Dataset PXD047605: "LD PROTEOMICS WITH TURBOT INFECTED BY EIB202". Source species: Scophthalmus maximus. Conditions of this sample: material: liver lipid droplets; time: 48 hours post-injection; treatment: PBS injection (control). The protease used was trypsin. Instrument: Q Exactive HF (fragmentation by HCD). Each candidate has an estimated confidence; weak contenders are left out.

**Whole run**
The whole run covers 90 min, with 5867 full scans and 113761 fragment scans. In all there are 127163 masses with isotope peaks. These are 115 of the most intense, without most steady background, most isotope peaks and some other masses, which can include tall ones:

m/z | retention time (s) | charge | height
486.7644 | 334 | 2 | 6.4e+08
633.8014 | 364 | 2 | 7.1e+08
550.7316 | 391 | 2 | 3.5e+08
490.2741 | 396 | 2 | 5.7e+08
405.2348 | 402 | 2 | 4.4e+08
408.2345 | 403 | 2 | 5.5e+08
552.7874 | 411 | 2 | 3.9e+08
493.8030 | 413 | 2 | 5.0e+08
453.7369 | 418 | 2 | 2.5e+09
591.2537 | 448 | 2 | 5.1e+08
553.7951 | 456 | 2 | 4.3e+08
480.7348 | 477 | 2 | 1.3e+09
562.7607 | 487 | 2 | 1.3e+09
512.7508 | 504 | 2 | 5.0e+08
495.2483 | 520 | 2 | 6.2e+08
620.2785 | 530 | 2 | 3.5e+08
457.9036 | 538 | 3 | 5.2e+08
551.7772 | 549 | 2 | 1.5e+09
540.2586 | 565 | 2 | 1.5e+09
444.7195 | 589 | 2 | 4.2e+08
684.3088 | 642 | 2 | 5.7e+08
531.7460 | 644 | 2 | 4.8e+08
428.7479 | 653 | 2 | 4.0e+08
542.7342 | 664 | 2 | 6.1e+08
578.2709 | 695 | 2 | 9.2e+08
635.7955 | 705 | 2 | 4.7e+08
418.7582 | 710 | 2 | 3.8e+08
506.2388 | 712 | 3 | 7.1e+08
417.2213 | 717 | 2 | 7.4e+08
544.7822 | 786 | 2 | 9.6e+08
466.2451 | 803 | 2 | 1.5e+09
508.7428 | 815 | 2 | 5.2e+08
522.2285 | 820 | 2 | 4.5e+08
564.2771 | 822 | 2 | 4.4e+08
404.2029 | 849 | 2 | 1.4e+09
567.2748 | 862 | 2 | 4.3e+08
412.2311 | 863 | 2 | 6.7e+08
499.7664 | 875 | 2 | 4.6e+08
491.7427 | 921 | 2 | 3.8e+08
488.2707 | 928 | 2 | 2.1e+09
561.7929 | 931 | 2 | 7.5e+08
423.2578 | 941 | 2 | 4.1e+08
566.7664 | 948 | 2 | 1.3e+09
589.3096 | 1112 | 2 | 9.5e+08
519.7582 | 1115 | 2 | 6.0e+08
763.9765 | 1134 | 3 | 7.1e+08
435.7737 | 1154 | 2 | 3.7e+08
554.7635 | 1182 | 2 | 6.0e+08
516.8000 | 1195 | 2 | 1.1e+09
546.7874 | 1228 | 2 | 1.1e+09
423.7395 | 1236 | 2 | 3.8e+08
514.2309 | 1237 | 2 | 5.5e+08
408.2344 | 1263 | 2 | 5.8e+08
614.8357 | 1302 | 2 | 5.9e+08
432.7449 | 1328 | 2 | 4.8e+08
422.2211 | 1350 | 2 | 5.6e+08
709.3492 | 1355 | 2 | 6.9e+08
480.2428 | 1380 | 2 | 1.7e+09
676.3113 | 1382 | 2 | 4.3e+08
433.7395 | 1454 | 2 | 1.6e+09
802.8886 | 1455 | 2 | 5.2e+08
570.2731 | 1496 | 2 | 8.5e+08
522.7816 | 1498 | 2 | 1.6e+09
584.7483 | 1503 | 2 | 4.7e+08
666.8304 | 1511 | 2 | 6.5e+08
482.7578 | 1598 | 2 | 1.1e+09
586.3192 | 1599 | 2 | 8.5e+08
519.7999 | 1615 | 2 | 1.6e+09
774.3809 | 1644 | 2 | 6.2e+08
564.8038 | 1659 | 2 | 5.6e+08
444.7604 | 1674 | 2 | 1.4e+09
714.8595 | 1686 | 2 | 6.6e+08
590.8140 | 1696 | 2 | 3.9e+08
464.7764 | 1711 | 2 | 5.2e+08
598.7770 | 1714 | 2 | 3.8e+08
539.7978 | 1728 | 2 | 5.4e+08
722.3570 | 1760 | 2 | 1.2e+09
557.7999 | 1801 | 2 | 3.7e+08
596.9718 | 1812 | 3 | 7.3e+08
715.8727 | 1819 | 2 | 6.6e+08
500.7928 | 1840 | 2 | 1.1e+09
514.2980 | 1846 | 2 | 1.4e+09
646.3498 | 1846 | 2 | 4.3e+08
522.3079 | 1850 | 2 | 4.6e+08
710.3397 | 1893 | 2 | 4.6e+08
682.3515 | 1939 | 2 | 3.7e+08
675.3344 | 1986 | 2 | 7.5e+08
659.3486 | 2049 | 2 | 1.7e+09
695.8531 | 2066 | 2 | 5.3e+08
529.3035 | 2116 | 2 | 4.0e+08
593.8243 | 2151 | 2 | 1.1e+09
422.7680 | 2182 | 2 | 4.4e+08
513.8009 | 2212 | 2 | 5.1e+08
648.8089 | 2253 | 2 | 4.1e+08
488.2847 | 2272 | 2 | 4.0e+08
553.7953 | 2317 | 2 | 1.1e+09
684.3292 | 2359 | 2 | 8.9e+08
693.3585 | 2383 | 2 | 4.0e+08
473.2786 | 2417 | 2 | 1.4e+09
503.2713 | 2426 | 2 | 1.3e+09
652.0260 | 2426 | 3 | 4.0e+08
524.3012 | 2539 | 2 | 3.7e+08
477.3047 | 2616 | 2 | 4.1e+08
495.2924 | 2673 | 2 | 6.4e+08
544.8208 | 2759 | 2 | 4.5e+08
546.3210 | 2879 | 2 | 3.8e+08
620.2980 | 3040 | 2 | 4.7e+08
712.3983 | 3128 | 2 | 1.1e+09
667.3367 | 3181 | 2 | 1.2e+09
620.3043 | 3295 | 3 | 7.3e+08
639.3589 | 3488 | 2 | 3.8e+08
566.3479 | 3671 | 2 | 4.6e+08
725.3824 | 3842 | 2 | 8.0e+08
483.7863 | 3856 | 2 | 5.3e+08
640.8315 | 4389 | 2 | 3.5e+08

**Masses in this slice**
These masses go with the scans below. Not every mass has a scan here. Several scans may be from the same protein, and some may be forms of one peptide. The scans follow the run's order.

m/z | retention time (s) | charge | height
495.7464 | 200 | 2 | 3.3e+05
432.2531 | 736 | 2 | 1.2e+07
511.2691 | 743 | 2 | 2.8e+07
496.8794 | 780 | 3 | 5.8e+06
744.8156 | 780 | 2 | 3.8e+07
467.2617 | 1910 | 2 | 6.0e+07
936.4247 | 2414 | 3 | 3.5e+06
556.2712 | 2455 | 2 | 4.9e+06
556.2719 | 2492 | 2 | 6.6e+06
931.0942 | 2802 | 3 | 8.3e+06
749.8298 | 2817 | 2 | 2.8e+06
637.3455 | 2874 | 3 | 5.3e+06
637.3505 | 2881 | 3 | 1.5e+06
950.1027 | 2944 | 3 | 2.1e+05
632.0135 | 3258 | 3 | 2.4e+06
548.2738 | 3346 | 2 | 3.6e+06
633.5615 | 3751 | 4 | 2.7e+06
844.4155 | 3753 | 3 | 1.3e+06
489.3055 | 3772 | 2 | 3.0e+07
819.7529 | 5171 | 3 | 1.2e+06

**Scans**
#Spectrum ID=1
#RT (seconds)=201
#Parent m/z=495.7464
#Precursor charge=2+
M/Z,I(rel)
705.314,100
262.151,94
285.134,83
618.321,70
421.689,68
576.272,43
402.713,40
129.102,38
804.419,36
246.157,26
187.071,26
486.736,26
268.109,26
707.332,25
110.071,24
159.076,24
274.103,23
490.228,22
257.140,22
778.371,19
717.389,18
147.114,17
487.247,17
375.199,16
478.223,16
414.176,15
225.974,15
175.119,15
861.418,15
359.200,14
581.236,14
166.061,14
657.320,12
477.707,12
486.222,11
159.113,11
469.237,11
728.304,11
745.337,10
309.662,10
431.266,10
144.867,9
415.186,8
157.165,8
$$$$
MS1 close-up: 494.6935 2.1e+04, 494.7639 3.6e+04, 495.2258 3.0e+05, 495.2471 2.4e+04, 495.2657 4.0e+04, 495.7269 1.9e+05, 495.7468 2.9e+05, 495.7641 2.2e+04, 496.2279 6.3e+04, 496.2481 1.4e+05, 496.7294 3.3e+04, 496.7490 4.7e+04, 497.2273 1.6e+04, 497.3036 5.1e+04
Explained peaks:
159.076 → a2
175.119 → y1
187.071 → b2
246.157 → y2
274.103 → b3
309.662 → y5++
359.200 → y6++
375.199 → y3
402.713 → y7++
486.736 → precursor-H2O++
490.228 → y4
618.321 → y5
717.389 → y6
728.304 → b7-NH3
745.337 → b7
804.419 → y7
Best candidate: GESVKDEAR
Est. probability: 0.99
Source protein: Interferon-inducible protein 56 (SMAX5B_009236, A0A2U9C330)

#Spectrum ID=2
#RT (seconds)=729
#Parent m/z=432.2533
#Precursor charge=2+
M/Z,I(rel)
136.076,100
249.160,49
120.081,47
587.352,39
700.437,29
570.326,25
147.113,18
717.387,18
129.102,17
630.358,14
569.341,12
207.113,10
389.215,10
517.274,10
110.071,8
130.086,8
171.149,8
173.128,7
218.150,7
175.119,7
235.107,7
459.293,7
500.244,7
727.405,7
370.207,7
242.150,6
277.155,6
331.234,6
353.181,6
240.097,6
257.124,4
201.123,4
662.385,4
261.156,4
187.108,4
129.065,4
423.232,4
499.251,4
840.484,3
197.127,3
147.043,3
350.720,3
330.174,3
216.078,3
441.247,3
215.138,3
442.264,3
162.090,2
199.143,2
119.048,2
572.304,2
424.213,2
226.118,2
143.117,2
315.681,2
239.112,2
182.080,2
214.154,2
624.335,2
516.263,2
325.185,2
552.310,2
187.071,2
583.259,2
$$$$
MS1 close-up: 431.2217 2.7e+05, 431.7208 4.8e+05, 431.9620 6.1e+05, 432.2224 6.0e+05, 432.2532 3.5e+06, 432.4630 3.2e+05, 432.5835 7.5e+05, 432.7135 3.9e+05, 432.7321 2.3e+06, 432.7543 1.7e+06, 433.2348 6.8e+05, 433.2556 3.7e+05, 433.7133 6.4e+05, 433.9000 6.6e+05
Explained peaks:
129.102 → y1-H2O
130.086 → y1-NH3
136.076 → imm. Y
147.113 → y1
201.123 → y2-NH3
214.154 → internal-LQ-CO
218.150 → y2
242.150 → internal-LQ
249.160 → a2
257.124 → internal-QQ
277.155 → b2
331.234 → y3
350.720 → y6++
370.207 → internal-LQQ
441.247 → internal-QQLA
442.264 → y4-NH3
459.293 → y4
570.326 → y5-NH3
587.352 → y5
700.437 → y6
717.387 → b6
Best candidate: YLQQLAK
Est. probability: 0.98
Source protein: Interferon-inducible protein 56 (SMAX5B_009236, A0A2U9C330)

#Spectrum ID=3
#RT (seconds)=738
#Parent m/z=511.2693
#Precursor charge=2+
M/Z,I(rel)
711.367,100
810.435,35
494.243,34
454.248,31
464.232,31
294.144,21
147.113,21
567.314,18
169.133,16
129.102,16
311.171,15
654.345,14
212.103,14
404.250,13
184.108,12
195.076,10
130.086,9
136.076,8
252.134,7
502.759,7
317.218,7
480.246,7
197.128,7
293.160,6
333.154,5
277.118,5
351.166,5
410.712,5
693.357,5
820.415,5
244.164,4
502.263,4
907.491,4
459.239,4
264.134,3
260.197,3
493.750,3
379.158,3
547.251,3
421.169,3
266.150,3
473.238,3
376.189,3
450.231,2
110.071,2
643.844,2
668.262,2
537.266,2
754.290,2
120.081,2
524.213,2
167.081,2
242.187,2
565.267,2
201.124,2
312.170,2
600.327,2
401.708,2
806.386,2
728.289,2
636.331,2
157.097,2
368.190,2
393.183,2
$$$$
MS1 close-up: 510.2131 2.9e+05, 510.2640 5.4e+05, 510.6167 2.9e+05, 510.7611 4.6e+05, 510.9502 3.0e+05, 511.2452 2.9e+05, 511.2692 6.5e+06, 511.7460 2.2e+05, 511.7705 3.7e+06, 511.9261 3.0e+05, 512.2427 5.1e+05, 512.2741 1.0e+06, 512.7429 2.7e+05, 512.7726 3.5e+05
Explained peaks:
129.102 → y1-H2O
130.086 → y1-NH3
136.076 → imm. Y
147.113 → y1
157.097 → internal-VG
169.133 → internal-PV-CO
184.108 → a2
195.076 → b2-NH3
197.128 → internal-PV
212.103 → b2
242.187 → y2-H2O
260.197 → y2
293.160 → b3-H2O
294.144 → b3-NH3
311.171 → b3
317.218 → y3
351.166 → b4-NH3
368.190 → b4
404.250 → y4
454.248 → y9++
502.263 → precursor-H2O++
502.759 → precursor-NH3++
567.314 → y5
636.331 → y6-H2O
654.345 → y6
693.357 → y7-H2O
711.367 → y7
810.435 → y8
907.491 → y9
Best candidate: NPVGSYSGIK
Est. probability: 0.99
Source protein: Interferon-inducible protein 56 (SMAX5B_009236, A0A2U9C330)

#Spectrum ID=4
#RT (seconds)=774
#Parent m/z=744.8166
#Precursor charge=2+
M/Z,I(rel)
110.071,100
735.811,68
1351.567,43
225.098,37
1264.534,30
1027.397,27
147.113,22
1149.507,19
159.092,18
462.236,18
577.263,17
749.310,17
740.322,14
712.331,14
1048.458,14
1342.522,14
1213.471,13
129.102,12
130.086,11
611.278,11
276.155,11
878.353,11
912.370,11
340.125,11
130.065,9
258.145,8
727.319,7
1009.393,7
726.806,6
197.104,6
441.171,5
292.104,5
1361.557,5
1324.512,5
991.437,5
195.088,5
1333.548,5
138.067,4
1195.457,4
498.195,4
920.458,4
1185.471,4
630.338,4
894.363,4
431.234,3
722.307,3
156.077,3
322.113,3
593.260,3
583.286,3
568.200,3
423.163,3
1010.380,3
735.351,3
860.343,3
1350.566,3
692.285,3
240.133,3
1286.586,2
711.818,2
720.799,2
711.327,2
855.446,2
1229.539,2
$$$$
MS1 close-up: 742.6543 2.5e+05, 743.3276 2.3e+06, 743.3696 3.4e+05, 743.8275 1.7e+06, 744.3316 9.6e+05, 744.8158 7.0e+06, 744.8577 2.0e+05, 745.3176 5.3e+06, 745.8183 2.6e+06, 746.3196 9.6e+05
Explained peaks:
110.071 → imm. H
129.102 → y1-H2O
130.086 → y1-NH3
147.113 → y1
159.092 → imm. W
197.104 → a2
225.098 → b2
258.145 → y2-H2O
276.155 → y2
322.113 → b3-H2O
340.125 → b3
423.163 → b4-H2O
441.171 → b4
462.236 → y3
498.195 → b5
577.263 → y4
583.286 → a6
611.278 → b6
692.285 → y5
712.331 → a7
722.307 → b7-H2O
735.811 → precursor-H2O++
740.322 → b7
749.310 → y6
860.343 → y7-H2O
878.353 → y7
894.363 → b9-H2O
912.370 → b9
991.437 → y8
1009.393 → b10-H2O
1027.397 → b10
1048.458 → y9
1149.507 → y10
1195.457 → b11-H2O
1213.471 → b11
1264.534 → y11
1324.512 → b12-H2O
1333.548 → y12-H2O
1342.522 → b12
1351.567 → y12
Best candidate: HSDTGLEGDDWEK
Est. probability: 0.99
Source protein: Interferon-inducible protein 56 (SMAX5B_009236, A0A2U9C330)

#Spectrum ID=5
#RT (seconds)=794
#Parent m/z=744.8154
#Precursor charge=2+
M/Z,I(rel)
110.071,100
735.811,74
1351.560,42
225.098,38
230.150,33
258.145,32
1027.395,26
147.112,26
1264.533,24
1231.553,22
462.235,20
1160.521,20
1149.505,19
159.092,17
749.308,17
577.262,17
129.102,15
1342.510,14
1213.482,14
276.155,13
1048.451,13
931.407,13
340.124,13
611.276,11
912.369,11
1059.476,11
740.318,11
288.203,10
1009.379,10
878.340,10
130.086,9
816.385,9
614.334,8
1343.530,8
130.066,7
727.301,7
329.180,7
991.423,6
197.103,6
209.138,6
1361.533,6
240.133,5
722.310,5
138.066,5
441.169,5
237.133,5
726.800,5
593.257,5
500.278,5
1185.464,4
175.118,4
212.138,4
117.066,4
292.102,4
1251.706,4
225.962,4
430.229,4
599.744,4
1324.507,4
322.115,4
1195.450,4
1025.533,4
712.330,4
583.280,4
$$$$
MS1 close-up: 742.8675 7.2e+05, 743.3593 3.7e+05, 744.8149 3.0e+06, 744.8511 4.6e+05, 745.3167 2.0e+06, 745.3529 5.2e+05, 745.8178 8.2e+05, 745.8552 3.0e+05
The same precursor as scan 4 and at about the same time. Recurring here: scan 4's y4, y6, y7, y8, y9, y10, y11 and y12.
Explained peaks:
110.071 → imm. H
129.102 → y1-H2O
130.086 → y1-NH3
147.112 → y1
159.092 → imm. W
197.103 → a2
225.098 → b2
258.145 → y2-H2O
276.155 → y2
322.115 → b3-H2O
340.124 → b3
441.169 → b4
462.235 → y3
577.262 → y4
583.280 → a6
611.276 → b6
722.310 → b7-H2O
735.811 → precursor-H2O++
740.318 → b7
749.308 → y6
878.340 → y7
912.369 → b9
991.423 → y8
1009.379 → b10-H2O
1027.395 → b10
1048.451 → y9
1149.505 → y10
1195.450 → b11-H2O
1213.482 → b11
1264.533 → y11
1324.507 → b12-H2O
1342.510 → b12
1351.560 → y12
Best candidate: HSDTGLEGDDWEK
Est. probability: 0.99
Source protein: Interferon-inducible protein 56 (SMAX5B_009236, A0A2U9C330)

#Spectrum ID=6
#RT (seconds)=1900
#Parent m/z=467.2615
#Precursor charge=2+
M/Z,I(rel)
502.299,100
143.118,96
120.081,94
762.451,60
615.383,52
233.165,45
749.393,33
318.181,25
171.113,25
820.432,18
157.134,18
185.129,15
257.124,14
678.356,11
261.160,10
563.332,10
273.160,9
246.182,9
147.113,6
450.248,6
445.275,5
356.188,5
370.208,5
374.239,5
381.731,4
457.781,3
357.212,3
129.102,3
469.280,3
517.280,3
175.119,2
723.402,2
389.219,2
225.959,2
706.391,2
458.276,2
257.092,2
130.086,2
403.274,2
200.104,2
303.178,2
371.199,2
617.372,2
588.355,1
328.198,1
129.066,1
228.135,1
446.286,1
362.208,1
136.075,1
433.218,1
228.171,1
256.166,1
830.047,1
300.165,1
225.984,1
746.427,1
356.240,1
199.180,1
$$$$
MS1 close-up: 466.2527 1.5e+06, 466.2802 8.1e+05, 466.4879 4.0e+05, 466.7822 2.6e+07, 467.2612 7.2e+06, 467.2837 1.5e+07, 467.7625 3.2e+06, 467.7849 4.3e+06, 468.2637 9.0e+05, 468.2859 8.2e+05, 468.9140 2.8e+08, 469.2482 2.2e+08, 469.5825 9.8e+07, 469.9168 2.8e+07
Explained peaks:
120.081 → imm. F
157.134 → a2
175.119 → y1
185.129 → b2
228.171 → a3
256.166 → b3
303.178 → y2
389.219 → internal-IFQ
433.218 → y3-NH3
450.248 → y3
563.332 → y4
678.356 → y5
749.393 → y6
820.432 → y7
Best candidate: LAADIFQR
Est. probability: 0.99
Source protein: Interferon-inducible protein 56 (SMAX5B_009236, A0A2U9C330)
Likely co-fragmented peptide: GIFIGAQVK (2+, m/z 466.78): y1 147.113, b2 171.113, y2 246.182, b3 318.181, y3 374.239, y4 445.275, y5 502.299, y6 615.383, y7 762.451

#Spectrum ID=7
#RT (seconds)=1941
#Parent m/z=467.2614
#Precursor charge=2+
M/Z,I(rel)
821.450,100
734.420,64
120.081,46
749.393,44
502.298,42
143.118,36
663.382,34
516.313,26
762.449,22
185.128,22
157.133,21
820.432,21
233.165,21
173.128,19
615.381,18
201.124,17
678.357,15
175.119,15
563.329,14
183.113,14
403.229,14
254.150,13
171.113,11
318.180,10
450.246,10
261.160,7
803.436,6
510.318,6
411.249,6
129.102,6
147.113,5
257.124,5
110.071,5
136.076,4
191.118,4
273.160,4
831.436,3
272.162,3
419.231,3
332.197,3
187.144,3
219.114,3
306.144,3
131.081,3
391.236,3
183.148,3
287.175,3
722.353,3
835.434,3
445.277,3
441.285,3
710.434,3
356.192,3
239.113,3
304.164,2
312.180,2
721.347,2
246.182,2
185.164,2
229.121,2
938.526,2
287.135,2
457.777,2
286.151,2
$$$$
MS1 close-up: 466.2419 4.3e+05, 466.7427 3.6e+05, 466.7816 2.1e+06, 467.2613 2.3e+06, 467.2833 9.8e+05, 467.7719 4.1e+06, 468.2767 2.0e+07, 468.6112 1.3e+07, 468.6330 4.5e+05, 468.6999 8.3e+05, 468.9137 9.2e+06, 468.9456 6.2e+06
Same precursor as scan 6. Recurring here: that scan's b2, y1, y3, y4, y5, y6 and y7.
Explained peaks:
120.081 → imm. F
157.133 → a2
175.119 → y1
185.128 → b2
286.151 → y2-NH3
450.246 → y3
563.329 → y4
678.357 → y5
749.393 → y6
820.432 → y7
Best candidate: LAADIFQR
Est. probability: 0.99
Source protein: Interferon-inducible protein 56 (SMAX5B_009236, A0A2U9C330)
Likely co-fragmented peptide: ISAFIVER (2+, m/z 467.77): b2 201.124, b3 272.162, y2 304.164, y3 403.229, b4 419.231, y4 516.313, y5 663.382, y6 734.420, y7 821.450

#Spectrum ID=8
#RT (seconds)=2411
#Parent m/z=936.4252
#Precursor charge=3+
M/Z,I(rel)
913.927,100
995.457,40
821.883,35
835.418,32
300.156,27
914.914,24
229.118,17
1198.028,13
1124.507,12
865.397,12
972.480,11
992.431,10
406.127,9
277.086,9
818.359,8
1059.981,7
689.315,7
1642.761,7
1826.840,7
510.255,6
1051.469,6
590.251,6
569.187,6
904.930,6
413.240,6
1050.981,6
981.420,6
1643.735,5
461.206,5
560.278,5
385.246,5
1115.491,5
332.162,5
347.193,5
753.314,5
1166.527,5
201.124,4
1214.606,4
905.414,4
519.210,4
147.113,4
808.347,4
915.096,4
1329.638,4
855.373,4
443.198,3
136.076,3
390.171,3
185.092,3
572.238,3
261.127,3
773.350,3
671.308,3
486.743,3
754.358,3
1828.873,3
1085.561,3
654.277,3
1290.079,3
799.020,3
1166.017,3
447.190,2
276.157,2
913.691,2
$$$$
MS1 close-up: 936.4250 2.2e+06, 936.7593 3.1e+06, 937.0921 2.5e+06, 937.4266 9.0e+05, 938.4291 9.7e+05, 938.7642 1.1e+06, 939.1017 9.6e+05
Explained peaks:
136.076 → imm. Y
147.113 → y1
185.092 → internal-PS
201.124 → a2
229.118 → b2
261.127 → internal-LM(ox)
276.157 → y2
277.086 → internal-M(ox)E
300.156 → b3
332.162 → internal-ALM(ox)
347.193 → y3
385.246 → a4
390.171 → internal-LM(ox)E
406.127 → internal-M(ox)EE
413.240 → b4
461.206 → internal-EALM(ox)
486.743 → y8++
510.255 → y4
519.210 → internal-LM(ox)EE
560.278 → b5
671.308 → b6-H2O
689.315 → b6
754.358 → b7-CH4SO
773.350 → y13++
818.359 → b7
821.883 → y14++
835.418 → y7
865.397 → y15++
904.930 → y16-H2O++
905.414 → y16-NH3++
913.927 → y16++
915.096 → precursor-CH4SO+++
972.480 → y8
981.420 → b8
995.457 → y17++
1050.981 → y18-H2O++
1051.469 → y18-NH3++
1059.981 → y18++
1085.561 → y9
1115.491 → y19-H2O++
1124.507 → y19++
1166.017 → y20-CH4SO++
1166.527 → y20-CH4SO++ isotope
1198.028 → y20++
1214.606 → y10
1290.079 → y22++
1329.638 → y11
1642.761 → y14
1826.840 → y16
Best candidate: VEALM(ox)EEYPSPSEDELHPEVYAEK
Est. probability: 0.99
Source protein: Interferon-inducible protein 56 (SMAX5B_009236, A0A2U9C330)

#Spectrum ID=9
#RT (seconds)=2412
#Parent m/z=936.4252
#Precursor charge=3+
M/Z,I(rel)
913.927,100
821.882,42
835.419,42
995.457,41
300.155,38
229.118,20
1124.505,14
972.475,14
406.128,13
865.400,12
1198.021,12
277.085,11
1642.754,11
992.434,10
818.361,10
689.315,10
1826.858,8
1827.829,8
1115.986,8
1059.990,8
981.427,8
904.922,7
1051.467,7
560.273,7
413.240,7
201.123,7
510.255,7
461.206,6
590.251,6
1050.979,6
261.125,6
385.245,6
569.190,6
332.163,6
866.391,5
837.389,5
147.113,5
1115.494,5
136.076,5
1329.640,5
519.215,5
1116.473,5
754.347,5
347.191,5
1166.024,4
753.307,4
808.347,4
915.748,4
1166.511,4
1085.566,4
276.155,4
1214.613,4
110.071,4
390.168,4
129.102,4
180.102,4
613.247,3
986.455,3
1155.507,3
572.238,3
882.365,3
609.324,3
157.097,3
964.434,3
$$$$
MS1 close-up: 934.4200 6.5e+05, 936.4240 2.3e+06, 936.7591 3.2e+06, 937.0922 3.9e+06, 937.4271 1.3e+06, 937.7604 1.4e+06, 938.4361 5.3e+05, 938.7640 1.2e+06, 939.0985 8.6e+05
The same precursor as scan 8 and at about the same time. The peaks in common include scan 8's y14++, y15++, y16, y16++, y17++, y18++, y19++ and y20++.
Explained peaks:
110.071 → imm. H
129.102 → y1-H2O
136.076 → imm. Y
147.113 → y1
201.123 → a2
229.118 → b2
261.125 → internal-LM(ox)
276.155 → y2
277.085 → internal-M(ox)E
300.155 → b3
332.163 → internal-ALM(ox)
347.191 → y3
385.245 → a4
390.168 → internal-LM(ox)E
406.128 → internal-M(ox)EE
413.240 → b4
461.206 → internal-EALM(ox)
510.255 → y4
519.215 → internal-LM(ox)EE
560.273 → b5
569.190 → internal-M(ox)EEY
609.324 → y5
613.247 → internal-PSPSED
689.315 → b6
818.361 → b7
821.882 → y14++
835.419 → y7
865.400 → y15++
904.922 → y16-H2O++
913.927 → y16++
972.475 → y8
981.427 → b8
986.455 → y17-H2O++
995.457 → y17++
1050.979 → y18-H2O++
1051.467 → y18-NH3++
1059.990 → y18++
1085.566 → y9
1115.494 → y19-H2O++
1115.986 → y19-NH3++
1124.505 → y19++
1166.024 → y20-CH4SO++
1198.021 → y20++
1214.613 → y10
1329.640 → y11
1642.754 → y14
1826.858 → y16
Best candidate: VEALM(ox)EEYPSPSEDELHPEVYAEK
Est. probability: 0.99
Source protein: Interferon-inducible protein 56 (SMAX5B_009236, A0A2U9C330)

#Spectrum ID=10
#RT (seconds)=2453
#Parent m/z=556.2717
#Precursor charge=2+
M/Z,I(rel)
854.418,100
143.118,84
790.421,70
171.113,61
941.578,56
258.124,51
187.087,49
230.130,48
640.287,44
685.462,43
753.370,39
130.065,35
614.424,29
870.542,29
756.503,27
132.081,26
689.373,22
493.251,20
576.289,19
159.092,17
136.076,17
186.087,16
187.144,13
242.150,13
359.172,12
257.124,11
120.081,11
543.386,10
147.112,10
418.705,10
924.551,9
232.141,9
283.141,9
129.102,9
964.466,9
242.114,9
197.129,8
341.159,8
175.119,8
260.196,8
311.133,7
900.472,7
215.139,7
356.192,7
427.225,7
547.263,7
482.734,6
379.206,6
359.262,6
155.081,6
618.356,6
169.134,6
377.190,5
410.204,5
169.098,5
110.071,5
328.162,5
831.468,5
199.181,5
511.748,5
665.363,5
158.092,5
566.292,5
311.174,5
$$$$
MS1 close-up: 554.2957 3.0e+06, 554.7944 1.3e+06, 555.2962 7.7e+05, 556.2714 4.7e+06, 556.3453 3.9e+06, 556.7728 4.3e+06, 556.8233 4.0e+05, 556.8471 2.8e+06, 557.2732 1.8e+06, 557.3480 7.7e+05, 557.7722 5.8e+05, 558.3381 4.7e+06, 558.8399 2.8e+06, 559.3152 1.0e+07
Explained peaks:
120.081 → imm. F
158.092 → y1-NH3
159.092 → imm. W
175.119 → y1
230.130 → a2
232.141 → y2
258.124 → b2
341.159 → b3-H2O
359.172 → b3
377.190 → y6++
379.206 → y3
418.705 → y7-H2O++
493.251 → y4
511.748 → y8-H2O++
547.263 → precursor-H2O++
576.289 → y5-CH4SO
640.287 → y5
689.373 → y6-CH4SO
753.370 → y6
790.421 → y7-CH4SO
854.418 → y7
Best candidate: AWTLM(ox)NFGR
Est. probability: 0.99
Source protein: Interferon-inducible protein 56 (SMAX5B_009236, A0A2U9C330)
Likely co-fragmented peptide: AVANAAAALVLK (2+, m/z 556.34): y1 147.112, b2 171.113, b3 242.150, y2 260.196, b4 356.192, y5 543.386, y6 614.424, y7 685.462, y8 756.503, y9 870.542, y10 941.578

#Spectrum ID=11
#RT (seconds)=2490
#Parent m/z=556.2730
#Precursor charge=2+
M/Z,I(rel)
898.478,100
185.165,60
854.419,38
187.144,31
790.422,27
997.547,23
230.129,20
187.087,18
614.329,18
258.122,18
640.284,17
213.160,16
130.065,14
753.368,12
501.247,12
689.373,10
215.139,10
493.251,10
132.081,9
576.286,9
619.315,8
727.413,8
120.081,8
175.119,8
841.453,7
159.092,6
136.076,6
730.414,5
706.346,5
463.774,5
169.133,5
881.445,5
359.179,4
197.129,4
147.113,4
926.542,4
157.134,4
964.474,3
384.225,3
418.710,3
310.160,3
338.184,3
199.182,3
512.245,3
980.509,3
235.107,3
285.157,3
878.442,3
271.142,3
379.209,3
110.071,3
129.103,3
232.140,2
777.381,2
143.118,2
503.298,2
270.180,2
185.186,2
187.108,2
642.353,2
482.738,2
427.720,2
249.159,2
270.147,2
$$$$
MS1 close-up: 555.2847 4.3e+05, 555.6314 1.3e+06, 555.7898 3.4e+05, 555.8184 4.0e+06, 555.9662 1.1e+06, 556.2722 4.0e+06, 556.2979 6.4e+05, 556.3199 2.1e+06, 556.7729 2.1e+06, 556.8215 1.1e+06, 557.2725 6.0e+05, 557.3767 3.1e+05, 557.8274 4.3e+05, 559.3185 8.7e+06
Same precursor as scan 10. The peaks in common include scan 10's b2, y1, y2, y3, y4, y5, y6 and y7.
Explained peaks:
120.081 → imm. F
159.092 → imm. W
175.119 → y1
230.129 → a2
232.140 → y2
258.122 → b2
379.209 → y3
418.710 → y7-H2O++
427.720 → y7++
493.251 → y4
512.245 → y8-NH3++
576.286 → y5-CH4SO
640.284 → y5
689.373 → y6-CH4SO
753.368 → y6
790.422 → y7-CH4SO
854.419 → y7
Best candidate: AWTLM(ox)NFGR
Est. probability: 0.99
Source protein: Interferon-inducible protein 56 (SMAX5B_009236, A0A2U9C330)
Likely co-fragmented peptide: IVGNLLYYR (2+, m/z 555.82): b2 213.160, b3 270.180, y2 338.184, b4 384.225, y3 501.247, y4 614.329, y5 727.413, y6 841.453, y7 898.478, y8 997.547

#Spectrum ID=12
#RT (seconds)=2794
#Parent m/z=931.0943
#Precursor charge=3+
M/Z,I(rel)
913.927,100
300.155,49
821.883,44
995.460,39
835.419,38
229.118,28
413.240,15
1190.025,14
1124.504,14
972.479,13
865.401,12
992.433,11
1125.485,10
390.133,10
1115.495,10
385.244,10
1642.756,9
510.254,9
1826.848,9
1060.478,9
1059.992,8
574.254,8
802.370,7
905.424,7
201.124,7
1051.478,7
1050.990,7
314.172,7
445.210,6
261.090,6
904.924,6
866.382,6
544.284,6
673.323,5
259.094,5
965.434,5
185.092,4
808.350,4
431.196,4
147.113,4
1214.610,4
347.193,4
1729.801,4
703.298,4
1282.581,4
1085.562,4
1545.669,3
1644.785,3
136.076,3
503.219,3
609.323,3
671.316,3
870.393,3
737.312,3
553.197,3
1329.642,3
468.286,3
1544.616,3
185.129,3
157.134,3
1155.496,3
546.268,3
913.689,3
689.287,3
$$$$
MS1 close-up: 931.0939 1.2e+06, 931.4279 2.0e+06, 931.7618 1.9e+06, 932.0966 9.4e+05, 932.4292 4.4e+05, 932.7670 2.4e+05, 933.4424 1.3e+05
Compared with scan 8, the neutral mass is about 15.99 Da lighter. The peaks in common include that scan's y14, y14++, y15++, y16, y16++, y17++, y18++ and y19++. Shifted by that mass, divided by the ion's charge: that scan's b5 to 544.284, b6 to 673.323, b7 to 802.370, b8 to 965.434, y20++ to 1190.025.
Explained peaks:
136.076 → imm. Y
147.113 → y1
157.134 → internal-AL-CO
185.092 → internal-PS
185.129 → internal-AL
201.124 → a2
229.118 → b2
259.094 → internal-EE
261.090 → internal-ME
300.155 → b3
314.172 → internal-EAL
347.193 → y3
385.244 → a4
390.133 → internal-MEE
413.240 → b4
445.210 → internal-EALM
503.219 → internal-LMEE
510.254 → y4
544.284 → b5
553.197 → internal-MEEY
609.323 → y5
673.323 → b6
802.370 → b7
821.883 → y14++
835.419 → y7
865.401 → y15++
904.924 → y16-H2O++
905.424 → y16-NH3++
913.927 → y16++
965.434 → b8
972.479 → y8
995.460 → y17++
1051.478 → y18-NH3++
1059.992 → y18++
1085.562 → y9
1115.495 → y19-H2O++
1124.504 → y19++
1190.025 → y20++
1214.610 → y10
1329.642 → y11
1642.756 → y14
1729.801 → y15
1826.848 → y16
Best candidate: VEALMEEYPSPSEDELHPEVYAEK
Est. probability: 0.99
Source protein: Interferon-inducible protein 56 (SMAX5B_009236, A0A2U9C330)

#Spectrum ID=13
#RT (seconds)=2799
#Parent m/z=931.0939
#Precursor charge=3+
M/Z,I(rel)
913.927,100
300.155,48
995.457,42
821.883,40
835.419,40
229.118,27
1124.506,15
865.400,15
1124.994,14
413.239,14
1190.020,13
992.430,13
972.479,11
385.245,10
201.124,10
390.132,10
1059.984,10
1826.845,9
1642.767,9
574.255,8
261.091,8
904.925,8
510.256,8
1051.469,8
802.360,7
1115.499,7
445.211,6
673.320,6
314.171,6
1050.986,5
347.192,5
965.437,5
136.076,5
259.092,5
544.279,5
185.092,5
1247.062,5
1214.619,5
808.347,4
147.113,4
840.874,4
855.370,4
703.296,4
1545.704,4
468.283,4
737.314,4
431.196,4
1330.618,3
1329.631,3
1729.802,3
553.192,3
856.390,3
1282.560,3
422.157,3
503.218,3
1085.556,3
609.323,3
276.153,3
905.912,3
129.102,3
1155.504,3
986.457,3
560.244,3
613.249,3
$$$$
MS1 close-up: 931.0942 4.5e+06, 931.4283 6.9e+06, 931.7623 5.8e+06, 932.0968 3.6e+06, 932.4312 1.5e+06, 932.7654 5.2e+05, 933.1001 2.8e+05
Same precursor as scan 12 and at about the same time. Recurring here: scan 12's y15, y15++, y16, y16++, y17++, y18++, y19++ and y20++.
Explained peaks:
129.102 → y1-H2O
136.076 → imm. Y
147.113 → y1
185.092 → internal-PS
201.124 → a2
229.118 → b2
259.092 → internal-EE
261.091 → internal-ME
276.153 → y2
300.155 → b3
314.171 → internal-EAL
347.192 → y3
385.245 → a4
390.132 → internal-MEE
413.239 → b4
422.157 → internal-EEY
445.211 → internal-EALM
503.218 → internal-LMEE
510.256 → y4
544.279 → b5
609.323 → y5
613.249 → internal-PSPSED
673.320 → b6
802.360 → b7
821.883 → y14++
835.419 → y7
856.390 → y15-H2O++
865.400 → y15++
904.925 → y16-H2O++
913.927 → y16++
965.437 → b8
972.479 → y8
986.457 → y17-H2O++
995.457 → y17++
1051.469 → y18-NH3++
1059.984 → y18++
1085.556 → y9
1115.499 → y19-H2O++
1124.506 → y19++
1190.020 → y20++
1329.631 → y11
1545.704 → y13
1642.767 → y14
1729.802 → y15
1826.845 → y16
Best candidate: VEALMEEYPSPSEDELHPEVYAEK
Est. probability: 0.99
Source protein: Interferon-inducible protein 56 (SMAX5B_009236, A0A2U9C330)

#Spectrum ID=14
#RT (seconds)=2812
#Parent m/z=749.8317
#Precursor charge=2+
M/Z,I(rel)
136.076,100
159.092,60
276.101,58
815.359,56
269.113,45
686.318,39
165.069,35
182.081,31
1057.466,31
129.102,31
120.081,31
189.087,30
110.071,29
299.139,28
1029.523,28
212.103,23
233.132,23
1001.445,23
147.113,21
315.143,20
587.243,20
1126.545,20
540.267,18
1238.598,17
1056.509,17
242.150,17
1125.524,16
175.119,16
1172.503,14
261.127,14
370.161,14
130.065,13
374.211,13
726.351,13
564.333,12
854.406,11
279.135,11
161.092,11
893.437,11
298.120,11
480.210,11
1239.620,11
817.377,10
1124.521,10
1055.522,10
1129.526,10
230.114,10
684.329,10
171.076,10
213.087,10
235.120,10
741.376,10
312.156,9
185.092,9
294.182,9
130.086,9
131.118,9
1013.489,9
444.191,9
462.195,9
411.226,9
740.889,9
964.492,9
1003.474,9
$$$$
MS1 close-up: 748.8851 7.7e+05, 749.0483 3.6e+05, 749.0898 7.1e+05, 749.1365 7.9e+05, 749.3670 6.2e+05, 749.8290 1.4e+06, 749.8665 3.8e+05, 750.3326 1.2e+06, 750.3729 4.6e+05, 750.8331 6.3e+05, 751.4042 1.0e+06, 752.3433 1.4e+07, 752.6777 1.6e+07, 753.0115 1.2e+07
Explained peaks:
136.076 → imm. Y
159.092 → imm. W
182.081 → y1
212.103 → b2-CH4SO
269.113 → y2
276.101 → b2
312.156 → internal-PDV
370.161 → y3
411.226 → internal-PDVV
444.191 → internal-EWQ
480.210 → y4-H2O
540.267 → internal-PDVVE
587.243 → b5
686.318 → b6
815.359 → b7
1001.445 → b8
Best candidate: M(ox)QPDVVEWQTSY
Est. probability: 0.99
Source protein: Interferon-inducible protein 56 (SMAX5B_009236, A0A2U9C330)

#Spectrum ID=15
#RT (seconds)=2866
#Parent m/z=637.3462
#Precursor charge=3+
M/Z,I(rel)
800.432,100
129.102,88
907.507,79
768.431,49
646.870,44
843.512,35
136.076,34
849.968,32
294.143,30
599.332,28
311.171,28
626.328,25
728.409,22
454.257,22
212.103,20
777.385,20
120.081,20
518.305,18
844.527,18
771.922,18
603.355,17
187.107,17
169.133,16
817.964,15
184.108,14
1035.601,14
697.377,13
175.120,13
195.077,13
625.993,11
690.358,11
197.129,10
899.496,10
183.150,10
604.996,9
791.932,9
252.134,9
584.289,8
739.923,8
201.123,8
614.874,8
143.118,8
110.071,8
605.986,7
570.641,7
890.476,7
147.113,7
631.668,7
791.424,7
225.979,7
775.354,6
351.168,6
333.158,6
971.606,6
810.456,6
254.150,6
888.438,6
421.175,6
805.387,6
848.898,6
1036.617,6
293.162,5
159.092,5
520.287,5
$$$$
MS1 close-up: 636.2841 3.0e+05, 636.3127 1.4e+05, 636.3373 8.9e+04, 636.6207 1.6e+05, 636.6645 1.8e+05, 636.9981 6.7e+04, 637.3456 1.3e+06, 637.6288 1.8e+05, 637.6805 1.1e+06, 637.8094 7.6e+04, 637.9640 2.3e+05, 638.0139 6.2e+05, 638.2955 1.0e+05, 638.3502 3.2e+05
Against scan 3, the neutral mass is about 888.49 Da heavier. Shared peaks include that scan's b2 and b3. Shifted by that mass: that scan's y1 to 1035.601 (y8 here).
Explained peaks:
136.076 → imm. Y
169.133 → internal-PV-CO
175.120 → y1
184.108 → a2
195.077 → b2-NH3
197.129 → internal-PV
212.103 → b2
254.150 → internal-PVG
293.162 → b3-H2O
294.143 → b3-NH3
311.171 → b3
351.168 → b4-NH3
454.257 → y7++
518.305 → y8++
520.287 → y4-CH4SO
584.289 → y4
599.332 → y16+++
603.355 → y10++
614.874 → y11-CH4SO++
631.668 → precursor-NH3+++
646.870 → y11++
697.377 → y5
728.409 → y12++
739.923 → y13-CH4SO++
768.431 → y14-CH4SO++
771.922 → y13++
791.424 → y14-H2O++
791.932 → y14-H2O++ isotope
800.432 → y14++
810.456 → y6
817.964 → y15-CH4SO++
843.512 → y7-CH4SO
849.968 → y15++
890.476 → y7-NH3
907.507 → y7
971.606 → y8-CH4SO
1035.601 → y8
Best candidate: NPVGSYSGIKPLLM(ox)VYR
Est. probability: 0.99
Source protein: Interferon-inducible protein 56 (SMAX5B_009236, A0A2U9C330)

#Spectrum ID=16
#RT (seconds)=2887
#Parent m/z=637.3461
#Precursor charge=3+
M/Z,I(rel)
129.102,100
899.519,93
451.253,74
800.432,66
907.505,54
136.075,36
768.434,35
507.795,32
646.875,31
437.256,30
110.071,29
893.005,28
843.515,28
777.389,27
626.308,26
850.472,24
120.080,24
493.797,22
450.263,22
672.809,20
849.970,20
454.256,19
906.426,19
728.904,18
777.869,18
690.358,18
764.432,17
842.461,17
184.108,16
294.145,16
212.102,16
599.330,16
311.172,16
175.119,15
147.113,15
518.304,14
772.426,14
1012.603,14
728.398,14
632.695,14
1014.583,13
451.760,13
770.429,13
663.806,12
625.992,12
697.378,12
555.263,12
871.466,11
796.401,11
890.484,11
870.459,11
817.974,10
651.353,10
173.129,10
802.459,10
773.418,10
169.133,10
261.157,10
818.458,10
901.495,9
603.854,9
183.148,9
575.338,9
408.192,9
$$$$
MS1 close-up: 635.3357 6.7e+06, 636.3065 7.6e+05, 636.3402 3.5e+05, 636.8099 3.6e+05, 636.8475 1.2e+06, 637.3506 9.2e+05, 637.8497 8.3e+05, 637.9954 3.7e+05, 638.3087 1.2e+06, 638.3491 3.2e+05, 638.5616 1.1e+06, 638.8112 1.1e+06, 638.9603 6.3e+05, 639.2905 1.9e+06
The same precursor as scan 15 and at about the same time. Recurring here: scan 15's y7, y7++, y8++, y11++, y12++, y14++, y15++ and y16+++.
Explained peaks:
136.075 → imm. Y
175.119 → y1
184.108 → a2
212.102 → b2
294.145 → b3-NH3
311.172 → b3
437.256 → y3
454.256 → y7++
518.304 → y8++
599.330 → y16+++
646.875 → y11++
697.378 → y5
728.398 → y12++
728.904 → y12++ isotope
768.434 → y14-CH4SO++
800.432 → y14++
843.515 → y7-CH4SO
849.970 → y15++
850.472 → y15++ isotope
890.484 → y7-NH3
907.505 → y7
Best candidate: NPVGSYSGIKPLLM(ox)VYR
Est. probability: 0.99
Source protein: Interferon-inducible protein 56 (SMAX5B_009236, A0A2U9C330)

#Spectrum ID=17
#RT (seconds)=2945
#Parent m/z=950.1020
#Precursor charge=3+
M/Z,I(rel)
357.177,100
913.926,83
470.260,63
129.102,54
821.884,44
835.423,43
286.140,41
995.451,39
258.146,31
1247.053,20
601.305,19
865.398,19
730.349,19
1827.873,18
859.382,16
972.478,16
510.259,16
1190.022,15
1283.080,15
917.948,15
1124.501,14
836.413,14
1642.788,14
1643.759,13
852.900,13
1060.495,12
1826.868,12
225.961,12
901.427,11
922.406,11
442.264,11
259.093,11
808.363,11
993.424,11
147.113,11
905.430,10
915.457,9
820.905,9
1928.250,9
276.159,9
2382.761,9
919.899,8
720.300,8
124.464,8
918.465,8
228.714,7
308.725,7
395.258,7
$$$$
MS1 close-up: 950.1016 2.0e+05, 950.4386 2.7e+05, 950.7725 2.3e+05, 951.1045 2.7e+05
Relative to scan 12, the neutral mass is about 57.02 Da heavier. The peaks in common include scan 12's y14, y14++, y15++, y16, y16++, y17++, y19++ and y20++. Shifted by that mass: that scan's b2 to 286.140, b3 to 357.177, b4 to 470.260, b5 to 601.305, b6 to 730.349.
Explained peaks:
129.102 → a1
147.113 → y1
258.146 → a2
259.093 → internal-EE
276.159 → y2
286.140 → b2
357.177 → b3
442.264 → a4
470.260 → b4
510.259 → y4
601.305 → b5
730.349 → b6
821.884 → y14++
835.423 → y7
859.382 → b7
865.398 → y15++
905.430 → y16-NH3++
913.926 → y16++
972.478 → y8
995.451 → y17++
1124.501 → y19++
1190.022 → y20++
1642.788 → y14
1826.868 → y16
1827.873 → y16 isotope
Best candidate: (cam)-VEALMEEYPSPSEDELHPEVYAEK
Est. probability: 0.75
Source protein: Interferon-inducible protein 56 (SMAX5B_009236, A0A2U9C330), if the peptide is right

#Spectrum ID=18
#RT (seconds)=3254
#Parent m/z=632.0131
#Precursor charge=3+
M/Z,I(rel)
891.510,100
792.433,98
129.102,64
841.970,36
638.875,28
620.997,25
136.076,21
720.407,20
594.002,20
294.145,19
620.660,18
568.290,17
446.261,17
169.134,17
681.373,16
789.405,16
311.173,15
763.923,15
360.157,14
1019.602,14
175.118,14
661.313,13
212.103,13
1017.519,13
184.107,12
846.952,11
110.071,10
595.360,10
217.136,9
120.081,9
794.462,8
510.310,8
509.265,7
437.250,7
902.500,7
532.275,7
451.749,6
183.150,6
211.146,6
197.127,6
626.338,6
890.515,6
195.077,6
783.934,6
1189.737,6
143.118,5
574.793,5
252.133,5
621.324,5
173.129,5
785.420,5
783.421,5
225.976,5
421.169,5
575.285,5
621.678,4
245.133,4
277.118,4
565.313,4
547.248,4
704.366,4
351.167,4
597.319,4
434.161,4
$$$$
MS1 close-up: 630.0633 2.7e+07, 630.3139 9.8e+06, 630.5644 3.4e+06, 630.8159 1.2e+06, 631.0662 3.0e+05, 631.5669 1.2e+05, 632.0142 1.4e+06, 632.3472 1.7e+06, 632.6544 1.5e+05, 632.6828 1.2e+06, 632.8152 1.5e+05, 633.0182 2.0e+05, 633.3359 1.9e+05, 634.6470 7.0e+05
Compared with scan 16, this peptide measures about 16.00 Da lighter. Shared peaks include scan 16's b2, b3, y1 and y3. Shifted by that mass, divided by the ion's charge: scan 16's y5 to 681.373, y7 to 891.510, y7++ to 446.261, y8++ to 510.310, y11++ to 638.875.
Explained peaks:
136.076 → imm. Y
169.134 → internal-PV-CO
175.118 → y1
183.150 → internal-PL-CO
184.107 → a2
195.077 → b2-NH3
197.127 → internal-PV
211.146 → internal-PL
212.103 → b2
217.136 → internal-LM-CO
245.133 → internal-LM
294.145 → b3-NH3
311.173 → b3
351.167 → b4-NH3
437.250 → y3
446.261 → y7++
510.310 → y8++
568.290 → y4
594.002 → y16+++
595.360 → y10++
626.338 → precursor-NH3+++
638.875 → y11++
681.373 → y5
720.407 → y12++
763.923 → y13++
783.421 → y14-H2O++
792.433 → y14++
794.462 → y6
841.970 → y15++
891.510 → y7
1019.602 → y8
Best candidate: NPVGSYSGIKPLLMVYR
Est. probability: 0.99
Source protein: Interferon-inducible protein 56 (SMAX5B_009236, A0A2U9C330)

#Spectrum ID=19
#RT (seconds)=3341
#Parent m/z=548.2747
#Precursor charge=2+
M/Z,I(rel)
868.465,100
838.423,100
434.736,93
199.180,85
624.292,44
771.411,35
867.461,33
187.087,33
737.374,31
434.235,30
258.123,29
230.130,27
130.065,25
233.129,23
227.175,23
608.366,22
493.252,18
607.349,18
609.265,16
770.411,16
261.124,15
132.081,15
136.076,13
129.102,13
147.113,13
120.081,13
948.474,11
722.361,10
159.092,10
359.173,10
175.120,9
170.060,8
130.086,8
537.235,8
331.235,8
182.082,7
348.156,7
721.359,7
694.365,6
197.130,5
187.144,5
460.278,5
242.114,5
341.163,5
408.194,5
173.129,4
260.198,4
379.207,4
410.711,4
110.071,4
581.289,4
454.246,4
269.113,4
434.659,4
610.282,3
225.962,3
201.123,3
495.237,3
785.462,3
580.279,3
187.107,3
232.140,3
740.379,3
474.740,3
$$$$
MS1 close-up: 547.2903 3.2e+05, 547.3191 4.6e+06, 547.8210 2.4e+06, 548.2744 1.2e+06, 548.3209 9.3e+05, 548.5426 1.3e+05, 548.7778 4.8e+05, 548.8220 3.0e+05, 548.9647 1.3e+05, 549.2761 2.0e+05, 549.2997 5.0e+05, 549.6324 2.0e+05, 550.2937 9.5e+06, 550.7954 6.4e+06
Relative to scan 10, this peptide measures about 15.99 Da lighter. Shared peaks include that scan's b2, b3, y1, y2, y3 and y4. Shifted by that mass: that scan's y5 to 624.292, y6 to 737.374, y7 to 838.423.
Explained peaks:
120.081 → imm. F
159.092 → imm. W
175.120 → y1
230.130 → a2
232.140 → y2
258.123 → b2
341.163 → b3-H2O
359.173 → b3
379.207 → y3
410.711 → y7-H2O++
454.246 → b4-H2O
493.252 → y4
624.292 → y5
737.374 → y6
838.423 → y7
Best candidate: AWTLMNFGR
Est. probability: 0.99
Source protein: Interferon-inducible protein 56 (SMAX5B_009236, A0A2U9C330)
Likely co-fragmented peptide: IIPYFEALK (2+, m/z 547.32): y1 147.113, b2 227.175, y2 260.198, y3 331.235, y4 460.278, y5 607.349, y6 770.411, y7 867.461

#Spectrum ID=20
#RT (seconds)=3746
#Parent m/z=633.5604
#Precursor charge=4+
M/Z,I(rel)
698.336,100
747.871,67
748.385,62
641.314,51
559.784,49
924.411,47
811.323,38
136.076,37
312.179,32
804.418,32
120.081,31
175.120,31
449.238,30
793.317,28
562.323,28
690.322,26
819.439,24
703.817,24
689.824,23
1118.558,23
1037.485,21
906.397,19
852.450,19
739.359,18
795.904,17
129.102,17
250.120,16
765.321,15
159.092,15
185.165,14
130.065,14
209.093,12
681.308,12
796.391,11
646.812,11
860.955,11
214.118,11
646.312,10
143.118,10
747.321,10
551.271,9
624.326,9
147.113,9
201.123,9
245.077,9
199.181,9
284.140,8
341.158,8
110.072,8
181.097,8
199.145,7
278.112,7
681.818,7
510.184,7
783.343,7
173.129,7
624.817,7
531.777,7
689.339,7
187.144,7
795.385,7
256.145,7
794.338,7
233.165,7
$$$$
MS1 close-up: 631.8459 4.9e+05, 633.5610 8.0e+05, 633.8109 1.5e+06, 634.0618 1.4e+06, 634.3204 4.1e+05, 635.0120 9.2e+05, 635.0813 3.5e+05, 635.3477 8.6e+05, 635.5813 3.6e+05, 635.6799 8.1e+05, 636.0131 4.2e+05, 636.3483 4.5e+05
Explained peaks:
110.072 → imm. H
136.076 → imm. Y
159.092 → imm. W
175.120 → y1
209.093 → b2-H2O
214.118 → internal-VN
245.077 → internal-DE
250.120 → internal-NY-CO
256.145 → internal-PW-CO
278.112 → internal-NY
284.140 → internal-PW
312.179 → y2
341.158 → internal-GPW
449.238 → y3
510.184 → b5-H2O
551.271 → y9-NH3++
559.784 → y9++
562.323 → y4
641.314 → y10++
689.824 → y11-NH3++
690.322 → y11-NH3++ isotope
698.336 → y11++
739.359 → y12-NH3++
747.871 → y12++
793.317 → b7-H2O
795.904 → y13-NH3++
804.418 → y13++
811.323 → b7
819.439 → y6
852.450 → y14-NH3++
860.955 → y14++
906.397 → b8-H2O
924.411 → b8
1037.485 → b9
1118.558 → y9
Best candidate: EPDEGPWLLVNYGNQAWLHHR
Est. probability: 0.99
Source protein: Interferon-inducible protein 56 (SMAX5B_009236, A0A2U9C330)

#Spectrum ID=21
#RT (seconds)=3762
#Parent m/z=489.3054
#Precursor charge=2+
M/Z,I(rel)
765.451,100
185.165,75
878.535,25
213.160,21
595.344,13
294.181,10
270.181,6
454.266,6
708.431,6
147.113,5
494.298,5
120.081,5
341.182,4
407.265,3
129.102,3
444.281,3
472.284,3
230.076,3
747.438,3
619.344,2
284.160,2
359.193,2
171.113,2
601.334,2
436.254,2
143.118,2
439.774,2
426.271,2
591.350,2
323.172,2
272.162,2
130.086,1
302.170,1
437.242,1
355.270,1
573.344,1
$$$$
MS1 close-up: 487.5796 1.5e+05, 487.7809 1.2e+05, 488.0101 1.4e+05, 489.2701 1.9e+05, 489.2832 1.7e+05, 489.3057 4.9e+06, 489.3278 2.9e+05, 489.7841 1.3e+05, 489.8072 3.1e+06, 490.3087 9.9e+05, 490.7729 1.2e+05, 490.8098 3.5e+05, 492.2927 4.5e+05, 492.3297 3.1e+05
Explained peaks:
120.081 → imm. F
129.102 → y1-H2O
130.086 → y1-NH3
143.118 → internal-LG-CO
147.113 → y1
171.113 → internal-LG
185.165 → a2
213.160 → b2
270.181 → b3
272.162 → internal-GLT
284.160 → internal-LTS-H2O
294.181 → y2
302.170 → internal-LTS
359.193 → internal-GLTS
407.265 → y3
439.774 → y8++
494.298 → y4
595.344 → y5
708.431 → y6
747.438 → y7-H2O
765.451 → y7
878.535 → y8
Best candidate: VLGLTSLFK
Est. probability: 0.99
Source protein: Interferon-inducible protein 56 (SMAX5B_009236, A0A2U9C330)

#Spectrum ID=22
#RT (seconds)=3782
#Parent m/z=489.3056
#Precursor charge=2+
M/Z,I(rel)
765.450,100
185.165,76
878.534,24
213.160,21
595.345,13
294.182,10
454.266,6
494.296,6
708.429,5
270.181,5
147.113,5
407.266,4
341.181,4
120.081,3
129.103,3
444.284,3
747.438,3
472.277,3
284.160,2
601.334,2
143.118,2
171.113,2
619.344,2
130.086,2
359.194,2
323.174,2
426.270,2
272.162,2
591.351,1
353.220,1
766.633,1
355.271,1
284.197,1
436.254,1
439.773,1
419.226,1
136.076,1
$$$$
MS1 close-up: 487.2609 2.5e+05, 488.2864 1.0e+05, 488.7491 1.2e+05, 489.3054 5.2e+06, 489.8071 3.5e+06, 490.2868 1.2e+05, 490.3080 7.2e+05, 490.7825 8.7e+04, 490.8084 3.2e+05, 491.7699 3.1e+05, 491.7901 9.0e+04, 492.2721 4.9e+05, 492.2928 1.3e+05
Same precursor as scan 21 and at about the same time. Recurring here: that scan's y2, y3, y4, y5, y6, y7, y8 and y8++.
Explained peaks:
120.081 → imm. F
129.103 → y1-H2O
130.086 → y1-NH3
143.118 → internal-LG-CO
147.113 → y1
171.113 → internal-LG
185.165 → a2
213.160 → b2
270.181 → b3
272.162 → internal-GLT
284.197 → internal-LGL
294.182 → y2
359.194 → internal-GLTS
407.266 → y3
439.773 → y8++
494.296 → y4
595.345 → y5
708.429 → y6
747.438 → y7-H2O
765.450 → y7
878.534 → y8
Best candidate: VLGLTSLFK
Est. probability: 0.99
Source protein: Interferon-inducible protein 56 (SMAX5B_009236, A0A2U9C330)

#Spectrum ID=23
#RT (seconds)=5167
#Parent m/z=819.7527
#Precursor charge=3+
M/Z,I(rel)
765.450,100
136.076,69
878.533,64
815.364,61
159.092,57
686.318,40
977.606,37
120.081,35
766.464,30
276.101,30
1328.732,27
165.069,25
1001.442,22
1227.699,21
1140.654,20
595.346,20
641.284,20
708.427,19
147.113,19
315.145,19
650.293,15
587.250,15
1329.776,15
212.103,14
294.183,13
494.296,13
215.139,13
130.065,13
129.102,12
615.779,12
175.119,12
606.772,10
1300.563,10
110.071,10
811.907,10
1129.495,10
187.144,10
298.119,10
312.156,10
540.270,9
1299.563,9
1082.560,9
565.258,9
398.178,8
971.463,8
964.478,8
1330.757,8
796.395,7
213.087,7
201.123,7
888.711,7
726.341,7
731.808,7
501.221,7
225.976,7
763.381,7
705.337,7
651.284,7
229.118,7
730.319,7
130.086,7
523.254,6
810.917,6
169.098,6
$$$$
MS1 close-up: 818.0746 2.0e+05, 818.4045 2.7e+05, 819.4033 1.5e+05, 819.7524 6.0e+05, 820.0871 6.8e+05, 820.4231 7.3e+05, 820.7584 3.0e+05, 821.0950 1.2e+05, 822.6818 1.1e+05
Compared with scan 14, the neutral mass is about 958.59 Da heavier. Recurring here: scan 14's b2, b5, b6, b7 and b8. Moved by the same mass: scan 14's y1 to 1140.654 (y10 here), y2 to 1227.699 (y11 here), y3 to 1328.732 (y12 here).
Explained peaks:
120.081 → imm. F
129.102 → y1-H2O
130.086 → y1-NH3
136.076 → imm. Y
147.113 → y1
159.092 → imm. W
187.144 → internal-LT-CO
201.123 → internal-SL
212.103 → b2-CH4SO
213.087 → internal-PD
215.139 → internal-LT
229.118 → internal-VE
276.101 → b2
294.183 → y2
312.156 → internal-PDV
315.145 → internal-WQ
494.296 → y4
523.254 → b5-CH4SO
540.270 → internal-PDVVE
587.250 → b5
595.346 → y5
686.318 → b6
708.427 → y6
726.341 → internal-PDVVEW
765.450 → y7
815.364 → b7
878.533 → y8
977.606 → y9
1001.442 → b8
1082.560 → y19-H2O++
1129.495 → b9
1140.654 → y10
1227.699 → y11
1299.563 → b11-H2O
1300.563 → b11-NH3
1328.732 → y12
Best candidate: M(ox)QPDVVEWQTSYVLGLTSLFK
Est. probability: 0.99
Source protein: Interferon-inducible protein 56 (SMAX5B_009236, A0A2U9C330)

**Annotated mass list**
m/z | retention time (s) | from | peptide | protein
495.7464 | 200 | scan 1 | GESVKDEAR | Interferon-inducible protein 56 (A0A2U9C330)
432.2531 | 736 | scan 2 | YLQQLAK | Interferon-inducible protein 56 (A0A2U9C330)
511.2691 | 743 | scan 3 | NPVGSYSGIK | Interferon-inducible protein 56 (A0A2U9C330)
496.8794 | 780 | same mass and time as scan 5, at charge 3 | HSDTGLEGDDWEK | Interferon-inducible protein 56 (A0A2U9C330)
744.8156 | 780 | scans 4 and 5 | HSDTGLEGDDWEK | Interferon-inducible protein 56 (A0A2U9C330)
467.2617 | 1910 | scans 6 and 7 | LAADIFQR | Interferon-inducible protein 56 (A0A2U9C330)
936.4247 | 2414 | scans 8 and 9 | VEALM(ox)EEYPSPSEDELHPEVYAEK | Interferon-inducible protein 56 (A0A2U9C330)
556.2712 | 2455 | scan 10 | AWTLM(ox)NFGR | Interferon-inducible protein 56 (A0A2U9C330)
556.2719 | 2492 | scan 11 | AWTLM(ox)NFGR | Interferon-inducible protein 56 (A0A2U9C330)
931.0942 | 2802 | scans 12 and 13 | VEALMEEYPSPSEDELHPEVYAEK | Interferon-inducible protein 56 (A0A2U9C330)
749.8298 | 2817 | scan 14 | M(ox)QPDVVEWQTSY | Interferon-inducible protein 56 (A0A2U9C330)
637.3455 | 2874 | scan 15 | NPVGSYSGIKPLLM(ox)VYR | Interferon-inducible protein 56 (A0A2U9C330)
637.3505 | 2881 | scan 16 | NPVGSYSGIKPLLM(ox)VYR | Interferon-inducible protein 56 (A0A2U9C330)
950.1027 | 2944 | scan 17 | (cam)-VEALMEEYPSPSEDELHPEVYAEK (uncertain) | Interferon-inducible protein 56 (A0A2U9C330), if the peptide is right
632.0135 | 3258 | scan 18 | NPVGSYSGIKPLLMVYR | Interferon-inducible protein 56 (A0A2U9C330)
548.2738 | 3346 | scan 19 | AWTLMNFGR | Interferon-inducible protein 56 (A0A2U9C330)
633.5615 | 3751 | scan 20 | EPDEGPWLLVNYGNQAWLHHR | Interferon-inducible protein 56 (A0A2U9C330)
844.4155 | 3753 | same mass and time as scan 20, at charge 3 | EPDEGPWLLVNYGNQAWLHHR | Interferon-inducible protein 56 (A0A2U9C330)
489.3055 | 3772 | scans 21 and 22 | VLGLTSLFK | Interferon-inducible protein 56 (A0A2U9C330)
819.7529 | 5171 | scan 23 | M(ox)QPDVVEWQTSYVLGLTSLFK | Interferon-inducible protein 56 (A0A2U9C330)

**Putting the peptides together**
- Scans 1, 2, 3, 4, 5, 6, 7, 8, 9, 10, 11, 12, 13, 14, 15, 16, 18, 19, 20, 21, 22 and 23: 12 peptides of Interferon-inducible protein 56 (SMAX5B_009236, A0A2U9C330). These scans cover residues 87-107, 121-153, 158-165, 169-202, 220-226, 228-236 and 245-261 of its 438 residues. Scan 17 may belong here too.